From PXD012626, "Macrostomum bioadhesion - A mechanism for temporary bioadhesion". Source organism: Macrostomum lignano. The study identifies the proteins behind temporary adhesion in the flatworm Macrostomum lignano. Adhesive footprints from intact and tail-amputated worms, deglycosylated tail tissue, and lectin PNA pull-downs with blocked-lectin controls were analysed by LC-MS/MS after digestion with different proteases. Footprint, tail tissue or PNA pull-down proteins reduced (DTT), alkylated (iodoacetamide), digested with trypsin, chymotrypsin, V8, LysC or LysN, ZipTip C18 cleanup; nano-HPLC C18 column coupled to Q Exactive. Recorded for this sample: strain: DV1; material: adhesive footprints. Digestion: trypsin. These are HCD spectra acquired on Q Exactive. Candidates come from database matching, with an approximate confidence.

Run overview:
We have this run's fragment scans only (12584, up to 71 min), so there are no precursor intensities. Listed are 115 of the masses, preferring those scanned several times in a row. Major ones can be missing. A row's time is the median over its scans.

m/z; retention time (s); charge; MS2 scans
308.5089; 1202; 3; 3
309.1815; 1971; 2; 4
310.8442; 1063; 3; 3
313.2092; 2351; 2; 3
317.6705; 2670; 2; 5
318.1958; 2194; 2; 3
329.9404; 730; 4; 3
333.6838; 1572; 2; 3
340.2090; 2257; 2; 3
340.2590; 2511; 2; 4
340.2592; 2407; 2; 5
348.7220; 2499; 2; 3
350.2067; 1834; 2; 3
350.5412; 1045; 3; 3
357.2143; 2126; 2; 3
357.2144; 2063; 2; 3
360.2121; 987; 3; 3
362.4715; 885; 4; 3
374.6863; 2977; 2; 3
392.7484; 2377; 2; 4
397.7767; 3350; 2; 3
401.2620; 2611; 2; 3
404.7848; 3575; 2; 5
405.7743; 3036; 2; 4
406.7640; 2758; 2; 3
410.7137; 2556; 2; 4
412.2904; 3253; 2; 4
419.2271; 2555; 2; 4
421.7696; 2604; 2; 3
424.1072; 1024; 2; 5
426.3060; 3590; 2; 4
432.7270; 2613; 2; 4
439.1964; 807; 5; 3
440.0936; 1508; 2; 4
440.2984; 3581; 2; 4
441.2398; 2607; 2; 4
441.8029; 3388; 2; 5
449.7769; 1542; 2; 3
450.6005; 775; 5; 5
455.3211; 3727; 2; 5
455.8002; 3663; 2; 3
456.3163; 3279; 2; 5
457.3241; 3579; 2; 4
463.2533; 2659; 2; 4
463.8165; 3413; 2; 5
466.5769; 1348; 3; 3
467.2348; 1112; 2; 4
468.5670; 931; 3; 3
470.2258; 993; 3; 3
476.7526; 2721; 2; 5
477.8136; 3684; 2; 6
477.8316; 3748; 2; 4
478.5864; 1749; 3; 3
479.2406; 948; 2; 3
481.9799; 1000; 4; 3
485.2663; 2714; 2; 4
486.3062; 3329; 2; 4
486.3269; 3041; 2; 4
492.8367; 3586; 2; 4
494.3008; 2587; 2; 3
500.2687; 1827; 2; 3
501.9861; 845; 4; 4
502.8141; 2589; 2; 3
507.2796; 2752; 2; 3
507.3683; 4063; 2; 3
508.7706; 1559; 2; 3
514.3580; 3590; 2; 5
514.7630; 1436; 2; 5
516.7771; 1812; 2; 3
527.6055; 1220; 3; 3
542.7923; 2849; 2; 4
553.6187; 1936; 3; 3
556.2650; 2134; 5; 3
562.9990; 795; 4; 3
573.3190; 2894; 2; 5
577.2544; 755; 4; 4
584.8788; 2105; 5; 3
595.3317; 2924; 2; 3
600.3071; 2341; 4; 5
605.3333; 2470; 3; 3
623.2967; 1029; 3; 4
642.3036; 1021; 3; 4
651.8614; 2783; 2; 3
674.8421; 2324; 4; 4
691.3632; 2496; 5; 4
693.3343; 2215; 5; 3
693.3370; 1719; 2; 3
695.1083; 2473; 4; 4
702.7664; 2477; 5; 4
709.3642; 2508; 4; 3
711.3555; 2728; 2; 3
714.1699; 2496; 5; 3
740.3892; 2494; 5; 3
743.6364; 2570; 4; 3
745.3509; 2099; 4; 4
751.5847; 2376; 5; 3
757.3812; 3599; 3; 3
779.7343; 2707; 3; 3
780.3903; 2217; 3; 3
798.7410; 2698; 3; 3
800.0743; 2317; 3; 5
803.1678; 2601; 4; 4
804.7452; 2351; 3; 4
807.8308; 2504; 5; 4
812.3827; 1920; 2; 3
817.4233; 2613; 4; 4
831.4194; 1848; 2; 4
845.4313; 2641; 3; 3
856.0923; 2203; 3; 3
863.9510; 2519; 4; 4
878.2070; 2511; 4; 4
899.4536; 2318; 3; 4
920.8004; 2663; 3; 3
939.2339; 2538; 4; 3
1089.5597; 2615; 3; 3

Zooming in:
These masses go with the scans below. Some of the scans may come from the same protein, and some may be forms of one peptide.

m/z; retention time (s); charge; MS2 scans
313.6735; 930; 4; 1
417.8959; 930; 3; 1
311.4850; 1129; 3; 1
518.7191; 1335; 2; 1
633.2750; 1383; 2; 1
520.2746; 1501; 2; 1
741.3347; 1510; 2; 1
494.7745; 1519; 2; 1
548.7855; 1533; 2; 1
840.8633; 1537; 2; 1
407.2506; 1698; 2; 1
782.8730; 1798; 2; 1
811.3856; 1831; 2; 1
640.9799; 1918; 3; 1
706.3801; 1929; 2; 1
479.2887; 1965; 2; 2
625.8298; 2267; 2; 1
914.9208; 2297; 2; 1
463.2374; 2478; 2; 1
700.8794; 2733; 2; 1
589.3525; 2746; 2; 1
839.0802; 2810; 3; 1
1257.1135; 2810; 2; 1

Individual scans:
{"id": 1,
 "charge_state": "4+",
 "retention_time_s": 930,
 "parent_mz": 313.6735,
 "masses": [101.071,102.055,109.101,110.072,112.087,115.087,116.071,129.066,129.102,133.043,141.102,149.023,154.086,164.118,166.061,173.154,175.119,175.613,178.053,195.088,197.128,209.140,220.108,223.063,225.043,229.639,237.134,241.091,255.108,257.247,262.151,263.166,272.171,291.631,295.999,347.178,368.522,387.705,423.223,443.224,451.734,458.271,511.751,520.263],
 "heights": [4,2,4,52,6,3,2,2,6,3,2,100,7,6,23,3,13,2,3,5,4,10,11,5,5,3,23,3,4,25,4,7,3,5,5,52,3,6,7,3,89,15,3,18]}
Explained peaks: 101.071 = internal GA-CO, 110.072 = Imm-H, 112.087 = Imm-R-NH3, 129.066 = internal GA, 133.043 = Imm-C(cam), 175.119 = y1, 175.613 = b3^2, 195.088 = internal HG, 197.128 = internal PV, 209.140 = internal VH-CO, 229.639 = y4^2, 237.134 = internal VH, 262.151 = y2, 347.178 = y9^3, 387.705 = y6^2, 423.223 = y7^2, 443.224 = y8-NH3^2, 451.734 = y8^2, 458.271 = y4, 511.751 = y9-NH3^2, 520.263 = y9^2
Ranked matches:
- LVHGAC(cam)RPVSR [confident]
Source protein: Uncharacterized protein (BOX15_Mlig016097g2, A0A267E6R9)

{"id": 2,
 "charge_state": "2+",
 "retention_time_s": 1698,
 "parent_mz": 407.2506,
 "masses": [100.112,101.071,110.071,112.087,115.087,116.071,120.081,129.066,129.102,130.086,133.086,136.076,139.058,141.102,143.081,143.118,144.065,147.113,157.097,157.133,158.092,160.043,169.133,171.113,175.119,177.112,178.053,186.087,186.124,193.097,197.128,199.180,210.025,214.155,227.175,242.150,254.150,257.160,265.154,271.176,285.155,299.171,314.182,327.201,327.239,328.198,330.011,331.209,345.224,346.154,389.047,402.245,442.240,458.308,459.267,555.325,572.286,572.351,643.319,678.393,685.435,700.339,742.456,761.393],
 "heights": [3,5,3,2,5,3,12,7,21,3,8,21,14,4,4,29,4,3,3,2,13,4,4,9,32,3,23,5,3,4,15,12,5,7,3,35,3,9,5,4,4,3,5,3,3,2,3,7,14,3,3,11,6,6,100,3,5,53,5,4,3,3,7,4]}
Explained peaks: 101.071 = a2, 112.087 = Imm-R-NH3, 129.066 = b2, 129.102 = internal GV-CO, 143.118 = internal GL-CO, 157.097 = internal GV, 158.092 = y1-NH3, 171.113 = internal GL, 175.119 = y1, 186.087 = internal GAG, 199.180 = internal LL-CO, 214.155 = a3, 227.175 = internal LL, 242.150 = b3, 257.160 = y2-NH3, 285.155 = internal GAGV, 299.171 = internal LGAG, 314.182 = y3-NH3, 331.209 = y3, 402.245 = y4, 442.240 = y5-NH3, 459.267 = y5, 555.325 = y6-NH3, 572.351 = y6, 685.435 = y7, 742.456 = y8
Ranked matches:
- AGLLGAGVR [confident]
Source protein: Uncharacterized protein (BOX15_Mlig025420g2, A0A267GDJ0)

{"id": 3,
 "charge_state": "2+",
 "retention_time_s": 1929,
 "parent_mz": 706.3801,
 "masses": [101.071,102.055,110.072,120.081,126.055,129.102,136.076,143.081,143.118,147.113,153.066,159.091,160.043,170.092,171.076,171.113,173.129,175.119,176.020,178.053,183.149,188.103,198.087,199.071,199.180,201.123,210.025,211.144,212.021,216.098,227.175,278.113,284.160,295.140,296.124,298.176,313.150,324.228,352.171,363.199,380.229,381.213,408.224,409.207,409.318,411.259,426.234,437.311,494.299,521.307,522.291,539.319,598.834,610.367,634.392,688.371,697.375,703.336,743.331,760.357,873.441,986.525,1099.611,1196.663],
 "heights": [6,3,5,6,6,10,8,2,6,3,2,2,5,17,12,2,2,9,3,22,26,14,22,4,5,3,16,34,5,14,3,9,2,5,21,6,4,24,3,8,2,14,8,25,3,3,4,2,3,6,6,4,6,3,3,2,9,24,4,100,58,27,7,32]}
Explained peaks: 101.071 = a1, 102.055 = Imm-E, 143.118 = internal LG-CO, 171.113 = internal LG, 175.119 = y1, 183.149 = internal PL-CO, 188.103 = a2, 198.087 = b2-H2O, 199.071 = b2-NH3, 199.180 = internal LL-CO, 211.144 = internal PL, 216.098 = b2, 227.175 = internal LL, 295.140 = b3-H2O, 296.124 = b3-NH3, 298.176 = internal SPL, 313.150 = b3, 324.228 = internal PLL, 352.171 = y6^2, 363.199 = y3, 408.224 = b4-H2O, 409.207 = b4-NH3, 411.259 = internal SPLL, 426.234 = b4, 437.311 = internal PLLL, 521.307 = b5-H2O, 522.291 = b5-NH3, 539.319 = b5, 598.834 = y11^2, 634.392 = b6-H2O, 697.375 = p-H2O^2, 703.336 = y6, 743.331 = y7-NH3, 760.357 = y7, 873.441 = y8, 986.525 = y9, 1099.611 = y10, 1196.663 = y11
Ranked matches:
- QSPLLLGPNESTR [confident]
Source protein: Uncharacterized protein (BOX15_Mlig025420g2, A0A267GDJ0)

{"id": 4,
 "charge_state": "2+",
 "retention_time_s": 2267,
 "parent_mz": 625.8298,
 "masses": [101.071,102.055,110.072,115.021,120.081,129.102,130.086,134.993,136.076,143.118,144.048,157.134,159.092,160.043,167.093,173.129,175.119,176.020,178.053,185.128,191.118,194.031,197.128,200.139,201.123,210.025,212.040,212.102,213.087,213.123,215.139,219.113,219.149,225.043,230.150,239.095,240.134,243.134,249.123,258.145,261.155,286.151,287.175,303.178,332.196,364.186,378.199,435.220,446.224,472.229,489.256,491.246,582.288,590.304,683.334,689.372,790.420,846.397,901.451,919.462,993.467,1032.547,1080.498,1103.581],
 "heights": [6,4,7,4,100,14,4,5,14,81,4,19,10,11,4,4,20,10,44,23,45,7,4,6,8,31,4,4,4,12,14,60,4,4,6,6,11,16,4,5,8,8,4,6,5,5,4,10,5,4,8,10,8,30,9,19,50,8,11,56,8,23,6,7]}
Explained peaks: 101.071 = Imm-Q, 102.055 = Imm-E, 120.081 = Imm-F, 157.134 = internal AI-CO, 159.092 = Imm-W, 173.129 = internal TV-CO, 175.119 = y1, 185.128 = internal AI, 191.118 = a2, 201.123 = internal TV, 215.139 = internal IE-CO, 219.113 = b2, 243.134 = internal IE, 286.151 = y2-NH3, 303.178 = y2, 332.196 = b3, 472.229 = y3-NH3, 489.256 = y3, 590.304 = y4, 689.372 = y5, 790.420 = y6, 901.451 = y7-H2O, 919.462 = y7, 1032.547 = y8, 1103.581 = y9
Ranked matches:
- FAIETVTWQR [confident]
Source protein: Uncharacterized protein (BOX15_Mlig016097g2, A0A267E6R9)

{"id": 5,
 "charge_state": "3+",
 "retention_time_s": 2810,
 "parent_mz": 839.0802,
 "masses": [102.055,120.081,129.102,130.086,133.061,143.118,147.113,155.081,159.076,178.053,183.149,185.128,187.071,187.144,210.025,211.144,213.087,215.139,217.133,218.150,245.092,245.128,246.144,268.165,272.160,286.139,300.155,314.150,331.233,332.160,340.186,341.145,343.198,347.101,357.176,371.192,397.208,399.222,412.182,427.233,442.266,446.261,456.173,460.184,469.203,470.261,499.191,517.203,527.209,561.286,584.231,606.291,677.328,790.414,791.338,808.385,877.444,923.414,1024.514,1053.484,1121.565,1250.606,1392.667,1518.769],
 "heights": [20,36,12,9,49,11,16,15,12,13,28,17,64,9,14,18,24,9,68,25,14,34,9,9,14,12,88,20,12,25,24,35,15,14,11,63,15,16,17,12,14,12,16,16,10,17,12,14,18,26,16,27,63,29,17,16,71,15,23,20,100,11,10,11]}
Explained peaks: 102.055 = Imm-E, 120.081 = Imm-F, 129.102 = y1-H2O, 130.086 = y1-NH3, 147.113 = y1, 155.081 = internal GP, 159.076 = a2, 183.149 = internal PL-CO, 185.128 = internal LA, 187.071 = b2, 211.144 = internal PL, 213.087 = internal DP, 217.133 = internal PF-CO, 218.150 = y2, 245.128 = internal PF, 268.165 = internal GPL, 272.160 = a3, 286.139 = internal AVD, 300.155 = b3, 314.150 = internal PFS-H2O, 331.233 = y3, 332.160 = internal PFS, 340.186 = internal PLE, 341.145 = internal PDQ, 343.198 = a4, 347.101 = internal AC(cam)D, 371.192 = b4, 397.208 = internal GPLE, 399.222 = internal LAVD, 412.182 = internal PDQA, 442.266 = a5, 446.261 = y4, 456.173 = internal DPDQ, 460.184 = internal IAC(cam)D, 469.203 = internal PDQAG, 470.261 = b5, 561.286 = y10^2, 606.291 = y5, 677.328 = y6, 790.414 = y7, 877.444 = y8, 1024.514 = y9, 1053.484 = b11, 1121.565 = y10, 1250.606 = y11, 1392.667 = b14
Ranked matches:
- GELAVDPDQAGPLEPFSIAC(cam)DIAK isolated at M+2 [confident]
Source protein: Uncharacterized protein (BOX15_Mlig025420g2, A0A267GDJ0)

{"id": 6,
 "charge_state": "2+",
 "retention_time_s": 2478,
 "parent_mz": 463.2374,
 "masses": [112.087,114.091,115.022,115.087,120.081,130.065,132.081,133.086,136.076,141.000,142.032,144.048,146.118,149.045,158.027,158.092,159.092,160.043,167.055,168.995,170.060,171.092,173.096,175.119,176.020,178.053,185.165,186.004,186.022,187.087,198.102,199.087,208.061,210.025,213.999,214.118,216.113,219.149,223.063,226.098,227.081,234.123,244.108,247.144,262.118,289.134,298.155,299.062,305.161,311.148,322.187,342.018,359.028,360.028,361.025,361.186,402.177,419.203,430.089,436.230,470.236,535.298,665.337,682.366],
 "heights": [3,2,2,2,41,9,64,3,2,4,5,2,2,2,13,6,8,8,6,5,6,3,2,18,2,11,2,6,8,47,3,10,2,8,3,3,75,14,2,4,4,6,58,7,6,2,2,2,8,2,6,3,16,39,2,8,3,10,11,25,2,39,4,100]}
Explained peaks: 112.087 = Imm-R-NH3, 120.081 = Imm-F, 158.092 = y1-NH3, 159.092 = Imm-W, 175.119 = y1, 214.118 = internal VN, 216.113 = a2, 219.149 = internal FV-CO, 226.098 = b2-H2O, 234.123 = internal NF-CO, 244.108 = b2, 247.144 = internal FV, 262.118 = internal NF, 305.161 = y2-NH3, 322.187 = y2, 361.186 = internal FVN, 419.203 = y3-NH3, 436.230 = y3, 535.298 = y4, 665.337 = y5-NH3, 682.366 = y5
Ranked matches:
- GWFVNFR [confident]
Source protein: Uncharacterized protein (BOX15_Mlig025420g2, A0A267GDJ0)

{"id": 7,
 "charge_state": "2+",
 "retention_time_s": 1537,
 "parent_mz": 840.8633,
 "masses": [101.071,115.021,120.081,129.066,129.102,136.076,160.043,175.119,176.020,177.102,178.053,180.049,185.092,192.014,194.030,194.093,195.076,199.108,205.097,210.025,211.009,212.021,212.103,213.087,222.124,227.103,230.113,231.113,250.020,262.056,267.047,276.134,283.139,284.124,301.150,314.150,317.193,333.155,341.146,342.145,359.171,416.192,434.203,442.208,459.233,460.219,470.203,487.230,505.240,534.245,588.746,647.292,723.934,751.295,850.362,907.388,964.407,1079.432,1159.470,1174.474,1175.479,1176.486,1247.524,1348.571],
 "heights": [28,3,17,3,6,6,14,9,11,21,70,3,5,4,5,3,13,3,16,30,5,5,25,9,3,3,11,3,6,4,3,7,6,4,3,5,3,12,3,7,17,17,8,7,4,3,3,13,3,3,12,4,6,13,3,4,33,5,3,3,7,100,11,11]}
Explained peaks: 101.071 = Imm-Q, 120.081 = Imm-F, 175.119 = y1, 177.102 = a2, 185.092 = internal PD-CO, 205.097 = b2, 212.103 = internal QT-H2O, 213.087 = internal PD, 230.113 = internal QT, 276.134 = internal FQ, 283.139 = internal QTA-H2O, 284.124 = internal APD, 301.150 = internal QTA, 317.193 = y3, 333.155 = b3, 341.146 = internal APDG, 416.192 = b4-H2O, 434.203 = b4, 487.230 = b5-H2O, 505.240 = b5, 534.245 = y5, 588.746 = y12^2, 751.295 = y7, 850.362 = y8, 907.388 = y9, 964.407 = y10, 1079.432 = y11, 1159.470 = y12-NH3, 1176.486 = y12, 1247.524 = y13, 1348.571 = y14
Ranked matches:
- GFQTAPDGGVGC(cam)GC(cam)AAR [confident]
Source protein: Uncharacterized protein (BOX15_Mlig025420g2, A0A267GDJ0)

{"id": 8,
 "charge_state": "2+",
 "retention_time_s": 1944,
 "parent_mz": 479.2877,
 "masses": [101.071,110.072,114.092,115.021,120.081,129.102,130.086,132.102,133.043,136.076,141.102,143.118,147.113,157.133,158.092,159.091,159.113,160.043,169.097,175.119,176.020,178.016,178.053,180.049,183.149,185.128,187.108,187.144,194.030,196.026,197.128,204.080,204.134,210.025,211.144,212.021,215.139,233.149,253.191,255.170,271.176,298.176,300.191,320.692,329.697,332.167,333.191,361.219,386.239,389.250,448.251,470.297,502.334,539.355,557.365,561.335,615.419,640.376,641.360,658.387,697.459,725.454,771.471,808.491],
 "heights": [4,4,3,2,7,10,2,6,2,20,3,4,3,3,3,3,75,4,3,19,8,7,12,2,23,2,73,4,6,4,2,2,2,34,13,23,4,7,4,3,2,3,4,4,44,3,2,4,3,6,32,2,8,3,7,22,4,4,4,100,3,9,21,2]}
Explained peaks: 158.092 = y1-NH3, 159.113 = a2, 169.097 = b2-H2O, 175.119 = y1, 183.149 = internal LP-CO, 187.108 = b2, 211.144 = internal LP, 298.176 = internal PLS, 300.191 = b3, 320.692 = y6-H2O^2, 329.697 = y6^2, 361.219 = y3, 386.239 = y7^2, 448.251 = y4, 561.335 = y5, 640.376 = y6-H2O, 641.360 = y6-NH3, 658.387 = y6, 771.471 = y7
Ranked matches:
- SVLPLSSVR [confident]
Source protein: Uncharacterized protein (BOX15_Mlig025420g2, A0A267GDJ0)

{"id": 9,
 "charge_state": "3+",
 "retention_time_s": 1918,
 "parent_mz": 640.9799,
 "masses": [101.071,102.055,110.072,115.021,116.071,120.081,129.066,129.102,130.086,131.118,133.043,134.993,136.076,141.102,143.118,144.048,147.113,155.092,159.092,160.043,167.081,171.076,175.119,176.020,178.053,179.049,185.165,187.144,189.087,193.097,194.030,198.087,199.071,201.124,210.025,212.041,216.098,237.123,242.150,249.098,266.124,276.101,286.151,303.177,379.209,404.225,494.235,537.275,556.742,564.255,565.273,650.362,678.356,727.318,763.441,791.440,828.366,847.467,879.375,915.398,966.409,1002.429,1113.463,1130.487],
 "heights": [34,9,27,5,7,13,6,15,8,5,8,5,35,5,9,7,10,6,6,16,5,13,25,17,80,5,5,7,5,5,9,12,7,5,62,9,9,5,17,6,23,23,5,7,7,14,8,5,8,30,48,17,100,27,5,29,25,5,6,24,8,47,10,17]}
Explained peaks: 101.071 = Imm-Q, 110.072 = Imm-H, 133.043 = Imm-C(cam), 136.076 = Imm-Y, 171.076 = internal ST-H2O, 175.119 = y1, 189.087 = internal ST, 198.087 = internal QS-H2O, 216.098 = internal QS, 242.150 = internal QL, 249.098 = b2-NH3, 266.124 = b2, 286.151 = y2-NH3, 303.177 = y2, 379.209 = b3, 404.225 = y3, 494.235 = b4, 537.275 = a5, 556.742 = y9-H2O^2, 564.255 = y4, 565.273 = b5, 650.362 = a6, 678.356 = b6, 727.318 = y5, 763.441 = a7, 791.440 = b7, 828.366 = y6, 915.398 = y7, 1002.429 = y8, 1113.463 = y9-NH3, 1130.487 = y9
Ranked matches:
- HQLDALIQSSTYC(cam)TQR [confident]
Source protein: Uncharacterized protein (BOX15_Mlig025420g2, A0A267GDJ0)

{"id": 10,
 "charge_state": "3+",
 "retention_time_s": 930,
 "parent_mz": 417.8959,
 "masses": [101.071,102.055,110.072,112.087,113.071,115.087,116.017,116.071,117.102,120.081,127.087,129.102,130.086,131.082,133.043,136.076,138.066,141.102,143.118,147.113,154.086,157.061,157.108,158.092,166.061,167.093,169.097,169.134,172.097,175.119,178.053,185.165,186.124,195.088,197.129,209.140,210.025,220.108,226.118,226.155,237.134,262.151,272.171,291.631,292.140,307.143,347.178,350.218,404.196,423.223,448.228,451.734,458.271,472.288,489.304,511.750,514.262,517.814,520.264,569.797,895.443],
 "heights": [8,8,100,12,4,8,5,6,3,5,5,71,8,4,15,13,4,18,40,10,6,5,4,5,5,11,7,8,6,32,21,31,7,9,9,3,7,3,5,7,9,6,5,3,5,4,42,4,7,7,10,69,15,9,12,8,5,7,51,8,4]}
The same neutral mass as scan 1, in a different charge state and at about the same time. Shared peaks include scan 1's y1, y2, y4, y7^2, y8^2, y9^2 and y9^3.
Explained peaks: 110.072 = Imm-H, 112.087 = Imm-R-NH3, 133.043 = Imm-C(cam), 157.108 = y1-H2O, 158.092 = y1-NH3, 167.093 = internal HG-CO, 169.134 = internal PV-CO, 175.119 = y1, 185.165 = a2, 195.088 = internal HG, 197.129 = internal PV, 209.140 = internal VH-CO, 237.134 = internal VH, 262.151 = y2, 347.178 = y9^3, 350.218 = b3, 423.223 = y7^2, 451.734 = y8^2, 458.271 = y4, 511.750 = y9-NH3^2, 520.264 = y9^2, 569.797 = y10^2
Ranked matches:
- LVHGAC(cam)RPVSR [confident]
Source protein: Uncharacterized protein (BOX15_Mlig016097g2, A0A267E6R9)

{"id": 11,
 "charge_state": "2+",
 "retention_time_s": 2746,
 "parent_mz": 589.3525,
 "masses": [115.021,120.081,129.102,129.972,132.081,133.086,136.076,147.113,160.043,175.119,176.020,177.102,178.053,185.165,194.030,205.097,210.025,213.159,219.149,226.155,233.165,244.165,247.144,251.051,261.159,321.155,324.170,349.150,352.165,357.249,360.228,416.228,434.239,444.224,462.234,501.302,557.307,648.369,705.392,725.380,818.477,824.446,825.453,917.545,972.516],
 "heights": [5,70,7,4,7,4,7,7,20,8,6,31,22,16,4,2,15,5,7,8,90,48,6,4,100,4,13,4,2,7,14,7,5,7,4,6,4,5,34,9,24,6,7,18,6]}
Explained peaks: 120.081 = Imm-F, 129.102 = y1-H2O, 147.113 = y1, 177.102 = internal GF-CO, 185.165 = internal VI-CO, 205.097 = internal GF, 213.159 = internal VI, 219.149 = internal FV-CO, 226.155 = y2-H2O, 233.165 = a2, 244.165 = y2, 247.144 = internal FV, 261.159 = b2, 349.150 = internal GFGS, 357.249 = y3, 360.228 = b3, 501.302 = y5, 648.369 = y6, 705.392 = y7, 818.477 = y8, 917.545 = y9
Ranked matches:
- LFVIGFGSLPK [confident]
Source protein: Uncharacterized protein (BOX15_Mlig016097g2, A0A267E6R9)

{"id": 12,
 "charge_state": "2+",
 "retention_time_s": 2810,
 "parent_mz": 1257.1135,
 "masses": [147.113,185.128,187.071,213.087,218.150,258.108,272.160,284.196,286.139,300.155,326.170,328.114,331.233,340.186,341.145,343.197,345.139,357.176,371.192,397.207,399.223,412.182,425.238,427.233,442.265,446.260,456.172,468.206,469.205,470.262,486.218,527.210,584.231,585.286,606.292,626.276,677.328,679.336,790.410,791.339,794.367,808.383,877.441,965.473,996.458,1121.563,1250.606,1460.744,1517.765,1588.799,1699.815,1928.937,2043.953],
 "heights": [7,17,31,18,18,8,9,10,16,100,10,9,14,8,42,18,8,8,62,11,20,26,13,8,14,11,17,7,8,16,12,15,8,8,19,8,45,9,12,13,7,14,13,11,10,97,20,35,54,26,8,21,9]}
Explained peaks: 147.113 = y1, 185.128 = internal LA, 187.071 = b2, 213.087 = internal DP, 218.150 = y2, 272.160 = a3, 284.196 = internal LAV, 286.139 = internal AVD, 300.155 = b3, 328.114 = internal DPD, 331.233 = y3, 340.186 = internal PLE, 341.145 = internal PDQ, 343.197 = a4, 371.192 = b4, 397.207 = internal GPLE, 399.223 = internal LAVD, 412.182 = internal PDQA, 442.265 = a5, 446.260 = y4, 456.172 = internal DPDQ, 469.205 = internal PDQAG, 470.262 = b5, 585.286 = b6, 606.292 = y5, 677.328 = y6, 790.410 = y7, 877.441 = y8, 996.458 = b10, 1121.563 = y10, 1250.606 = y11, 1460.744 = y13, 1517.765 = y14, 1588.799 = y15, 1928.937 = y18, 2043.953 = y19
Ranked matches:
- GELAVDPDQAGPLEPFSIAC(cam)DIAK [confident]
Source protein: Uncharacterized protein (BOX15_Mlig025420g2, A0A267GDJ0)

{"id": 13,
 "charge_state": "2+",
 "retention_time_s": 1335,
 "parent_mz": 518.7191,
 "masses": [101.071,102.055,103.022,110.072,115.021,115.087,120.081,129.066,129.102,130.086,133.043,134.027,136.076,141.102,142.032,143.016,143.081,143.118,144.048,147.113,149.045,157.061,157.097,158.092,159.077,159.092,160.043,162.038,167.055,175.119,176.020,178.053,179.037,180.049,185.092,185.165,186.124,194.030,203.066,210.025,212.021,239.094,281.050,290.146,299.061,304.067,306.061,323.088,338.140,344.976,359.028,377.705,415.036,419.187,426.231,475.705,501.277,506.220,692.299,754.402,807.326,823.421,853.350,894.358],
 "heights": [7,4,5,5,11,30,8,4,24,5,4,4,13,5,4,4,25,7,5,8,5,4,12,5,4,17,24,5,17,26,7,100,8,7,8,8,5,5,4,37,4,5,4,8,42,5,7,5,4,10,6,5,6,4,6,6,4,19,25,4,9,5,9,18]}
Explained peaks: 102.055 = Imm-E, 115.087 = a2, 143.081 = b2, 158.092 = y1-NH3, 159.092 = Imm-W, 175.119 = y1, 290.146 = y2, 338.140 = y5-NH3^2, 419.187 = y3, 506.220 = y4, 692.299 = y5, 807.326 = y6, 894.358 = y7
Ranked matches:
- AASDWSEDR [confident]
Source protein: Uncharacterized protein (BOX15_Mlig025420g2, A0A267GDJ0)

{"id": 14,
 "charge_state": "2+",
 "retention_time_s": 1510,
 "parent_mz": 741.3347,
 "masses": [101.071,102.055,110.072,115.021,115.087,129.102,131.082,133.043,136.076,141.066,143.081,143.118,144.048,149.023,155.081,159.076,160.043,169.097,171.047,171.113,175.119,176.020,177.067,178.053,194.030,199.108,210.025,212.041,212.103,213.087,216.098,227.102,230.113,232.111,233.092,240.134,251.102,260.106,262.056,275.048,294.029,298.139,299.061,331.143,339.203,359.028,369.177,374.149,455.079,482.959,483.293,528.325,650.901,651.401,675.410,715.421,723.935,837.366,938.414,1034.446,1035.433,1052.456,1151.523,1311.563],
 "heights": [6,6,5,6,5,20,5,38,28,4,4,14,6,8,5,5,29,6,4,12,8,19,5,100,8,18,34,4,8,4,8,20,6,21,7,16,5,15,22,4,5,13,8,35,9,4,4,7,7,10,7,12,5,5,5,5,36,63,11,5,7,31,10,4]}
Explained peaks: 101.071 = Imm-Q, 133.043 = Imm-C(cam), 136.076 = Imm-Y, 143.118 = a2, 171.113 = b2, 175.119 = y1, 212.103 = internal PGG, 331.143 = b3, 374.149 = internal C(cam)VN, 837.366 = y7, 938.414 = y8, 1034.446 = y9-H2O, 1035.433 = y9-NH3, 1052.456 = y9, 1151.523 = y10, 1311.563 = y11
Ranked matches:
- AVC(cam)VNTPGGYQC(cam)R [confident]
Source protein: a variant or close relative of Uncharacterized protein (BOX15_Mlig025420g2, A0A267GDJ0)

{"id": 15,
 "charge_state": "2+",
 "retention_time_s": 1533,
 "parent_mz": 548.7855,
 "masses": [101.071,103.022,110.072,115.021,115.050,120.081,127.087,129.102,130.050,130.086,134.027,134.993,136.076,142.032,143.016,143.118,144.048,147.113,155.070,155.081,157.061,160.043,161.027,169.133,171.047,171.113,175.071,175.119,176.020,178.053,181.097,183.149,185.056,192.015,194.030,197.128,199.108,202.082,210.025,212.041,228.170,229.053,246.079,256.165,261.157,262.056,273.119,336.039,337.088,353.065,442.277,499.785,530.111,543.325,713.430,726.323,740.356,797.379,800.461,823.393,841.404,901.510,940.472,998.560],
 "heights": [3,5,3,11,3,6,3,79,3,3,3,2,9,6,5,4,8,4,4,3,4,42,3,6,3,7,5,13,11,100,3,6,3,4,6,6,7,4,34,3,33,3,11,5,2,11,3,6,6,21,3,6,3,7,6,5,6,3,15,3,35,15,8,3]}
Explained peaks: 120.081 = Imm-F, 129.102 = a1, 175.119 = y1, 228.170 = a2, 256.165 = b2, 740.356 = y6, 823.393 = y7-H2O, 841.404 = y7, 940.472 = y8
Ranked matches:
- (cam)-VVTSTFTER [tentative]
Source protein: Uncharacterized protein (BOX15_Mlig016097g2, A0A267E6R9), if the peptide is right

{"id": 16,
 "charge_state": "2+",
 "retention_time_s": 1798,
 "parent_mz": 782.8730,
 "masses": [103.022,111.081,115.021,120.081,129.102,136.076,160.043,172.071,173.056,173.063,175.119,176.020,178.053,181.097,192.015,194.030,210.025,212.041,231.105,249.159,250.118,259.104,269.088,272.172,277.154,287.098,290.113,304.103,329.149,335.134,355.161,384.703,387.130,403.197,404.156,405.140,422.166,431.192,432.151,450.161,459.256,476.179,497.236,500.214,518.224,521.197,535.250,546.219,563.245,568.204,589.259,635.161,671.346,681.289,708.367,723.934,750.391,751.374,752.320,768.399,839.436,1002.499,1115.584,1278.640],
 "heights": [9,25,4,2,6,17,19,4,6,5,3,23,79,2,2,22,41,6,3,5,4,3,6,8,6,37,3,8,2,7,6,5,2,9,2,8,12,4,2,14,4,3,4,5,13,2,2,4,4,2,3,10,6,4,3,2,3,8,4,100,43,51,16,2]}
Explained peaks: 136.076 = Imm-Y, 172.071 = internal GN, 173.056 = b2, 175.119 = y1, 249.159 = internal YL-CO, 259.104 = a3, 269.088 = b3-H2O, 272.172 = y2, 277.154 = internal YL, 287.098 = b3, 335.134 = internal GNY, 384.703 = y7^2, 422.166 = a4, 432.151 = b4-H2O, 450.161 = b4, 497.236 = internal PPSSQ, 535.250 = a5, 546.219 = b5-NH3, 563.245 = b5, 671.346 = y6, 750.391 = y7-H2O, 751.374 = y7-NH3, 768.399 = y7, 839.436 = y8, 1002.499 = y9, 1115.584 = y10, 1278.640 = y11
Ranked matches:
- DGNYLYAPPSSQPR [confident]
Source protein: Uncharacterized protein (BOX15_Mlig025420g2, A0A267GDJ0)

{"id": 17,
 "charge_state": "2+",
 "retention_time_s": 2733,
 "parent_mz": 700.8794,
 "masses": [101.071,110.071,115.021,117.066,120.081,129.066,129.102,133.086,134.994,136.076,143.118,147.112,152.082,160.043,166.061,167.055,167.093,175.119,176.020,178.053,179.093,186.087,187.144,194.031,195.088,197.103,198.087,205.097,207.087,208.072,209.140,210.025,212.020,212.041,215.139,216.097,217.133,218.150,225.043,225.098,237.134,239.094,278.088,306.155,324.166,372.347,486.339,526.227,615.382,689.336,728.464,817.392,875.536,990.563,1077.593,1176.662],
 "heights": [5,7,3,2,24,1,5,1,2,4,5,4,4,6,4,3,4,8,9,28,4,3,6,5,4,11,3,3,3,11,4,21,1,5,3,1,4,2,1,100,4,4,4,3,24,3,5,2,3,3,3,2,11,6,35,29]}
Explained peaks: 110.071 = Imm-H, 120.081 = Imm-F, 175.119 = y1, 197.103 = a2, 207.087 = b2-H2O, 209.140 = internal HV-CO, 225.098 = b2, 237.134 = internal HV, 306.155 = b3-H2O, 324.166 = b3, 486.339 = y4, 526.227 = b5, 615.382 = y5, 728.464 = y6, 875.536 = y7, 990.563 = y8, 1077.593 = y9, 1176.662 = y10
Ranked matches:
- SHVSDFLEVVLR [confident]
Source protein: Uncharacterized protein (BOX15_Mlig016097g2, A0A267E6R9)

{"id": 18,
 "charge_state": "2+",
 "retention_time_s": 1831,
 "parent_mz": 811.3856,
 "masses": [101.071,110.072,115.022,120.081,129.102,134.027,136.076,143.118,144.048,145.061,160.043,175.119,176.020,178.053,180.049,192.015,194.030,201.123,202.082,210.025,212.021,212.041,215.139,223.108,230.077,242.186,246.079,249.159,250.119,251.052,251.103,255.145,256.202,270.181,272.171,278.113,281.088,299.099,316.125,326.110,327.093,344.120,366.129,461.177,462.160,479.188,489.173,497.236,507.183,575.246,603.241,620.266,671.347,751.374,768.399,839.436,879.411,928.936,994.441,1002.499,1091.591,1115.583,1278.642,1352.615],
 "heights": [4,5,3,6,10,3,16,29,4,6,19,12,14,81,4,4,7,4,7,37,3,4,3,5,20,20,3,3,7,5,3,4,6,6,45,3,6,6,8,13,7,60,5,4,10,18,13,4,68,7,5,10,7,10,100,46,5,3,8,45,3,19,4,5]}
Explained peaks: 101.071 = Imm-Q, 136.076 = Imm-Y, 145.061 = a1, 175.119 = y1, 202.082 = a2, 230.077 = b2, 250.119 = internal NY-CO, 255.145 = y2-NH3, 272.171 = y2, 278.113 = internal NY, 316.125 = a3, 326.110 = b3-H2O, 327.093 = b3-NH3, 344.120 = b3, 479.188 = a4, 489.173 = b4-H2O, 497.236 = internal PPSSQ, 507.183 = b4, 603.241 = b5-NH3, 620.266 = b5, 671.347 = y6, 751.374 = y7-NH3, 768.399 = y7, 839.436 = y8, 1002.499 = y9, 1115.583 = y10, 1278.642 = y11
Ranked matches:
- (cam)-DGNYLYAPPSSQPR [tentative]
- D(cam)GNYLYAPPSSQPR [doubtful]
Source protein: Uncharacterized protein (BOX15_Mlig025420g2, A0A267GDJ0), if the peptide is right

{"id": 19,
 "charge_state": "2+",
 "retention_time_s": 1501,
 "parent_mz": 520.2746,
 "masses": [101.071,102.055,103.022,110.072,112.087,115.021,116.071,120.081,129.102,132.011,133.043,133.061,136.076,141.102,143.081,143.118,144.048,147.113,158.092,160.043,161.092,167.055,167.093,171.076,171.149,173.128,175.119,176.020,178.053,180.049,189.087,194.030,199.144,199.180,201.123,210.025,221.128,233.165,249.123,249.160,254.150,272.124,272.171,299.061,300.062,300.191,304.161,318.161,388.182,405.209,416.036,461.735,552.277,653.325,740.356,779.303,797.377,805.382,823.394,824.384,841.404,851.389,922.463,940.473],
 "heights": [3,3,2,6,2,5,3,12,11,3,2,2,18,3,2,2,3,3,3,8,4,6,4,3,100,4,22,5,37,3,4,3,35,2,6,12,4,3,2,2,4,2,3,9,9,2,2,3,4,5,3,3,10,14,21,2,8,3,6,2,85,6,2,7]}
Explained peaks: 102.055 = Imm-E, 112.087 = Imm-R-NH3, 120.081 = Imm-F, 158.092 = y1-NH3, 161.092 = internal TS-CO, 171.076 = internal TS-H2O, 171.149 = a2, 173.128 = internal VT-CO, 175.119 = y1, 189.087 = internal TS, 199.144 = b2, 201.123 = internal VT, 221.128 = internal TF-CO, 249.123 = internal TF, 300.191 = b3, 304.161 = y2, 318.161 = y5-H2O^2, 388.182 = y3-NH3, 405.209 = y3, 461.735 = y8-H2O^2, 552.277 = y4, 653.325 = y5, 740.356 = y6, 823.394 = y7-H2O, 824.384 = y7-NH3, 841.404 = y7, 922.463 = y8-H2O, 940.473 = y8
Ranked matches:
- VVTSTFTER [confident]
Source protein: Uncharacterized protein (BOX15_Mlig016097g2, A0A267E6R9)

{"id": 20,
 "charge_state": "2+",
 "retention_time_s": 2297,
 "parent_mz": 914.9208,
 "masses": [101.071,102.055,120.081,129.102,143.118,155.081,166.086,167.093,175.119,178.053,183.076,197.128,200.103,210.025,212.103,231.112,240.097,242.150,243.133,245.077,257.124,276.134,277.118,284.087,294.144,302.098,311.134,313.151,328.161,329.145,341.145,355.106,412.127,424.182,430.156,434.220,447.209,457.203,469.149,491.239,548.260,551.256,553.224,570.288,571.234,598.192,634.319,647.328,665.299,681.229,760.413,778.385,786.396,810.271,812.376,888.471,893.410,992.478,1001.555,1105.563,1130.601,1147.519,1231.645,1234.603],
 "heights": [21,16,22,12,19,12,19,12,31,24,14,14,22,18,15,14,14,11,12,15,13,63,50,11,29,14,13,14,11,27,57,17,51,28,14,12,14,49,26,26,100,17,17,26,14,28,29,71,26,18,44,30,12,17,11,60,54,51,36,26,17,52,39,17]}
Explained peaks: 101.071 = Imm-Q, 102.055 = Imm-E, 175.119 = y1, 212.103 = internal PGG, 341.145 = internal PGGE, 355.106 = b3, 412.127 = b4, 434.220 = y3, 469.149 = b5, 491.239 = y4, 548.260 = y5, 571.234 = internal PGGETE, 598.192 = b6, 647.328 = y6, 681.229 = b7-H2O, 760.413 = y7, 786.396 = y15^2, 810.271 = b8-H2O, 888.471 = y8, 1001.555 = y9, 1130.601 = y10, 1231.645 = y11
Ranked matches:
- C(cam)N(-nh3)PGGETEIQIVGGC(cam)VR [fairly confident]
Source protein: Uncharacterized protein (BOX15_Mlig025420g2, A0A267GDJ0)

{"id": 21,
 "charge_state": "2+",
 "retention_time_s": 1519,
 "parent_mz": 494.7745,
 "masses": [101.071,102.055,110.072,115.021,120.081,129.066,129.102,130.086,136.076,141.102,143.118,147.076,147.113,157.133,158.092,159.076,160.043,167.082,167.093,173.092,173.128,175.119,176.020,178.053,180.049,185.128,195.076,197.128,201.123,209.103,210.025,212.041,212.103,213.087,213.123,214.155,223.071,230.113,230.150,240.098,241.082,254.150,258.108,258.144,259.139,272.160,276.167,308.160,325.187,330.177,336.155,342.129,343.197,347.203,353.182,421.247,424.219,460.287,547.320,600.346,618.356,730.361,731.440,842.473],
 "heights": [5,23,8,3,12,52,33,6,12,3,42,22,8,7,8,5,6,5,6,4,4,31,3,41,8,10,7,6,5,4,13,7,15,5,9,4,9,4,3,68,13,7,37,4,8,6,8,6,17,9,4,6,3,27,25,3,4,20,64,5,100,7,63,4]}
Explained peaks: 101.071 = Imm-Q, 102.055 = a1, 157.133 = internal IA-CO, 158.092 = y1-NH3, 159.076 = internal AS, 173.092 = internal AT, 173.128 = internal SI-CO, 175.119 = y1, 185.128 = internal IA, 201.123 = internal SI, 230.113 = a2, 240.098 = b2-H2O, 241.082 = b2-NH3, 254.150 = internal IAS-H2O, 258.108 = b2, 259.139 = y2-NH3, 272.160 = internal IAS, 276.167 = y2, 330.177 = y3-NH3, 343.197 = a3, 347.203 = y3, 353.182 = b3-H2O, 421.247 = y8-H2O^2, 424.219 = b4-H2O, 460.287 = y4, 547.320 = y5, 600.346 = y6-H2O, 618.356 = y6, 731.440 = y7, 842.473 = y8-NH3
Ranked matches:
- EQIASIATR [confident]
Source protein: Uncharacterized protein (BOX15_Mlig025420g2, A0A267GDJ0)

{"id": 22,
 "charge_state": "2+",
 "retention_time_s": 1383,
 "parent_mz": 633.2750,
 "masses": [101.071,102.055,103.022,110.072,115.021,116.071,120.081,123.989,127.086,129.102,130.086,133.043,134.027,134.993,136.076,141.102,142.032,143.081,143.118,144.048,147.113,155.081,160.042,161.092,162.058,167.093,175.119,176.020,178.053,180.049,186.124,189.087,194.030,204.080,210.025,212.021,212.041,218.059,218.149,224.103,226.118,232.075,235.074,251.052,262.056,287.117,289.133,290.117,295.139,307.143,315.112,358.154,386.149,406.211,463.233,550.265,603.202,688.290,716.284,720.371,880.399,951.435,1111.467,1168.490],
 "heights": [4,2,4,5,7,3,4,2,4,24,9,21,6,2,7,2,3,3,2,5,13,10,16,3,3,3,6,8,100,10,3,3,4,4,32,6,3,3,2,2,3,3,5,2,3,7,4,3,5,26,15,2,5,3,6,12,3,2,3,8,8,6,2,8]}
Explained peaks: 127.086 = a2, 129.102 = y1-H2O, 130.086 = y1-NH3, 133.043 = Imm-C(cam), 147.113 = y1, 155.081 = b2, 287.117 = a3, 289.133 = y2-H2O, 290.117 = y2-NH3, 307.143 = y2, 315.112 = b3, 358.154 = a4, 386.149 = b4, 406.211 = y3, 463.233 = y4, 550.265 = y5, 603.202 = b6, 688.290 = a7, 716.284 = b7, 720.371 = y7, 880.399 = y8, 951.435 = y9, 1111.467 = y10, 1168.490 = y11
Ranked matches:
- PGC(cam)AC(cam)GISGVC(cam)K [confident]
Source protein: Uncharacterized protein (BOX15_Mlig025420g2, A0A267GDJ0)

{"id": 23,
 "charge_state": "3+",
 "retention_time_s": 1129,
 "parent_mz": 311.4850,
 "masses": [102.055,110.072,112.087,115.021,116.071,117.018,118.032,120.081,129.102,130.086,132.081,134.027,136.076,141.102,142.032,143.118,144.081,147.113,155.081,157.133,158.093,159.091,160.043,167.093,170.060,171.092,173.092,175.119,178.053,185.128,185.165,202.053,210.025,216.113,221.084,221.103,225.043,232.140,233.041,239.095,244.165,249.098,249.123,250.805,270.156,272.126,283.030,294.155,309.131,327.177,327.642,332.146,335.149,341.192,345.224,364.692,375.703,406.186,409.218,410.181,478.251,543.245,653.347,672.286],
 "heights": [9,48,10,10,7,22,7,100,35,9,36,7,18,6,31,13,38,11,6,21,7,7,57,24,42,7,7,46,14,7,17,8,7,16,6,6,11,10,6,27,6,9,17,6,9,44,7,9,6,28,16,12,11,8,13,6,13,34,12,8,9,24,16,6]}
Explained peaks: 102.055 = Imm-E, 110.072 = Imm-H, 112.087 = Imm-R-NH3, 120.081 = Imm-F, 158.093 = y1-NH3, 175.119 = y1, 272.126 = y4^2, 327.642 = y5-H2O^2, 335.149 = y2, 406.186 = y3, 410.181 = y6^2, 543.245 = y4, 672.286 = y5
Ranked matches:
- IFEHAC(cam)R [confident]
Source protein: Uncharacterized protein (BOX15_Mlig016097g2, A0A267E6R9)

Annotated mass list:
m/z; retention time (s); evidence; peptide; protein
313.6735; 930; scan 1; LVHGAC(cam)RPVSR; Uncharacterized protein (A0A267E6R9)
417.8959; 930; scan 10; LVHGAC(cam)RPVSR; Uncharacterized protein (A0A267E6R9)
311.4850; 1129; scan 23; IFEHAC(cam)R; Uncharacterized protein (A0A267E6R9)
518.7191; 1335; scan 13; AASDWSEDR; Uncharacterized protein (A0A267GDJ0)
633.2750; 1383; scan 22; PGC(cam)AC(cam)GISGVC(cam)K; Uncharacterized protein (A0A267GDJ0)
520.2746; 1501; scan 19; VVTSTFTER; Uncharacterized protein (A0A267E6R9)
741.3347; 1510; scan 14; AVC(cam)VNTPGGYQC(cam)R; a variant or close relative of Uncharacterized protein (A0A267GDJ0)
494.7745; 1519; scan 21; EQIASIATR; Uncharacterized protein (A0A267GDJ0)
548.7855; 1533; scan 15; (cam)-VVTSTFTER (uncertain); Uncharacterized protein (A0A267E6R9), if the peptide is right
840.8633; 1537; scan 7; GFQTAPDGGVGC(cam)GC(cam)AAR; Uncharacterized protein (A0A267GDJ0)
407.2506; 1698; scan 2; AGLLGAGVR; Uncharacterized protein (A0A267GDJ0)
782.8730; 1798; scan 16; DGNYLYAPPSSQPR; Uncharacterized protein (A0A267GDJ0)
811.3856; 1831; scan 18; (cam)-DGNYLYAPPSSQPR (only a guess); Uncharacterized protein (A0A267GDJ0), if the peptide is right
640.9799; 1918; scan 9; HQLDALIQSSTYC(cam)TQR; Uncharacterized protein (A0A267GDJ0)
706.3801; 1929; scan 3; QSPLLLGPNESTR; Uncharacterized protein (A0A267GDJ0)
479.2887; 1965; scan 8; SVLPLSSVR; Uncharacterized protein (A0A267GDJ0)
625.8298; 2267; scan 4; FAIETVTWQR; Uncharacterized protein (A0A267E6R9)
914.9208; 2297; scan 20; C(cam)N(-nh3)PGGETEIQIVGGC(cam)VR; Uncharacterized protein (A0A267GDJ0)
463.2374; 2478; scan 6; GWFVNFR; Uncharacterized protein (A0A267GDJ0)
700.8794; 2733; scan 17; SHVSDFLEVVLR; Uncharacterized protein (A0A267E6R9)
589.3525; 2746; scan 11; LFVIGFGSLPK; Uncharacterized protein (A0A267E6R9)
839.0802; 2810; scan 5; GELAVDPDQAGPLEPFSIAC(cam)DIAK isolated at M+2; Uncharacterized protein (A0A267GDJ0)
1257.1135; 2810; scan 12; GELAVDPDQAGPLEPFSIAC(cam)DIAK; Uncharacterized protein (A0A267GDJ0)

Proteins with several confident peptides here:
- Scans 1, 4, 10, 11, 17, 19 and 23: 6 peptides of Uncharacterized protein (BOX15_Mlig016097g2, A0A267E6R9). These scans cover residues 4107-4118, 4217-4227, 4260-4266, 4530-4540, 4671-4680 and 5158-5166 of its 5270 residues. Scan 15 may belong here too.
- Scans 2, 3, 5, 6, 7, 8, 9, 12, 13, 14, 16, 20, 21 and 22: 13 peptides of Uncharacterized protein (BOX15_Mlig025420g2, A0A267GDJ0) or of its close relatives. Scan 18 may belong here too.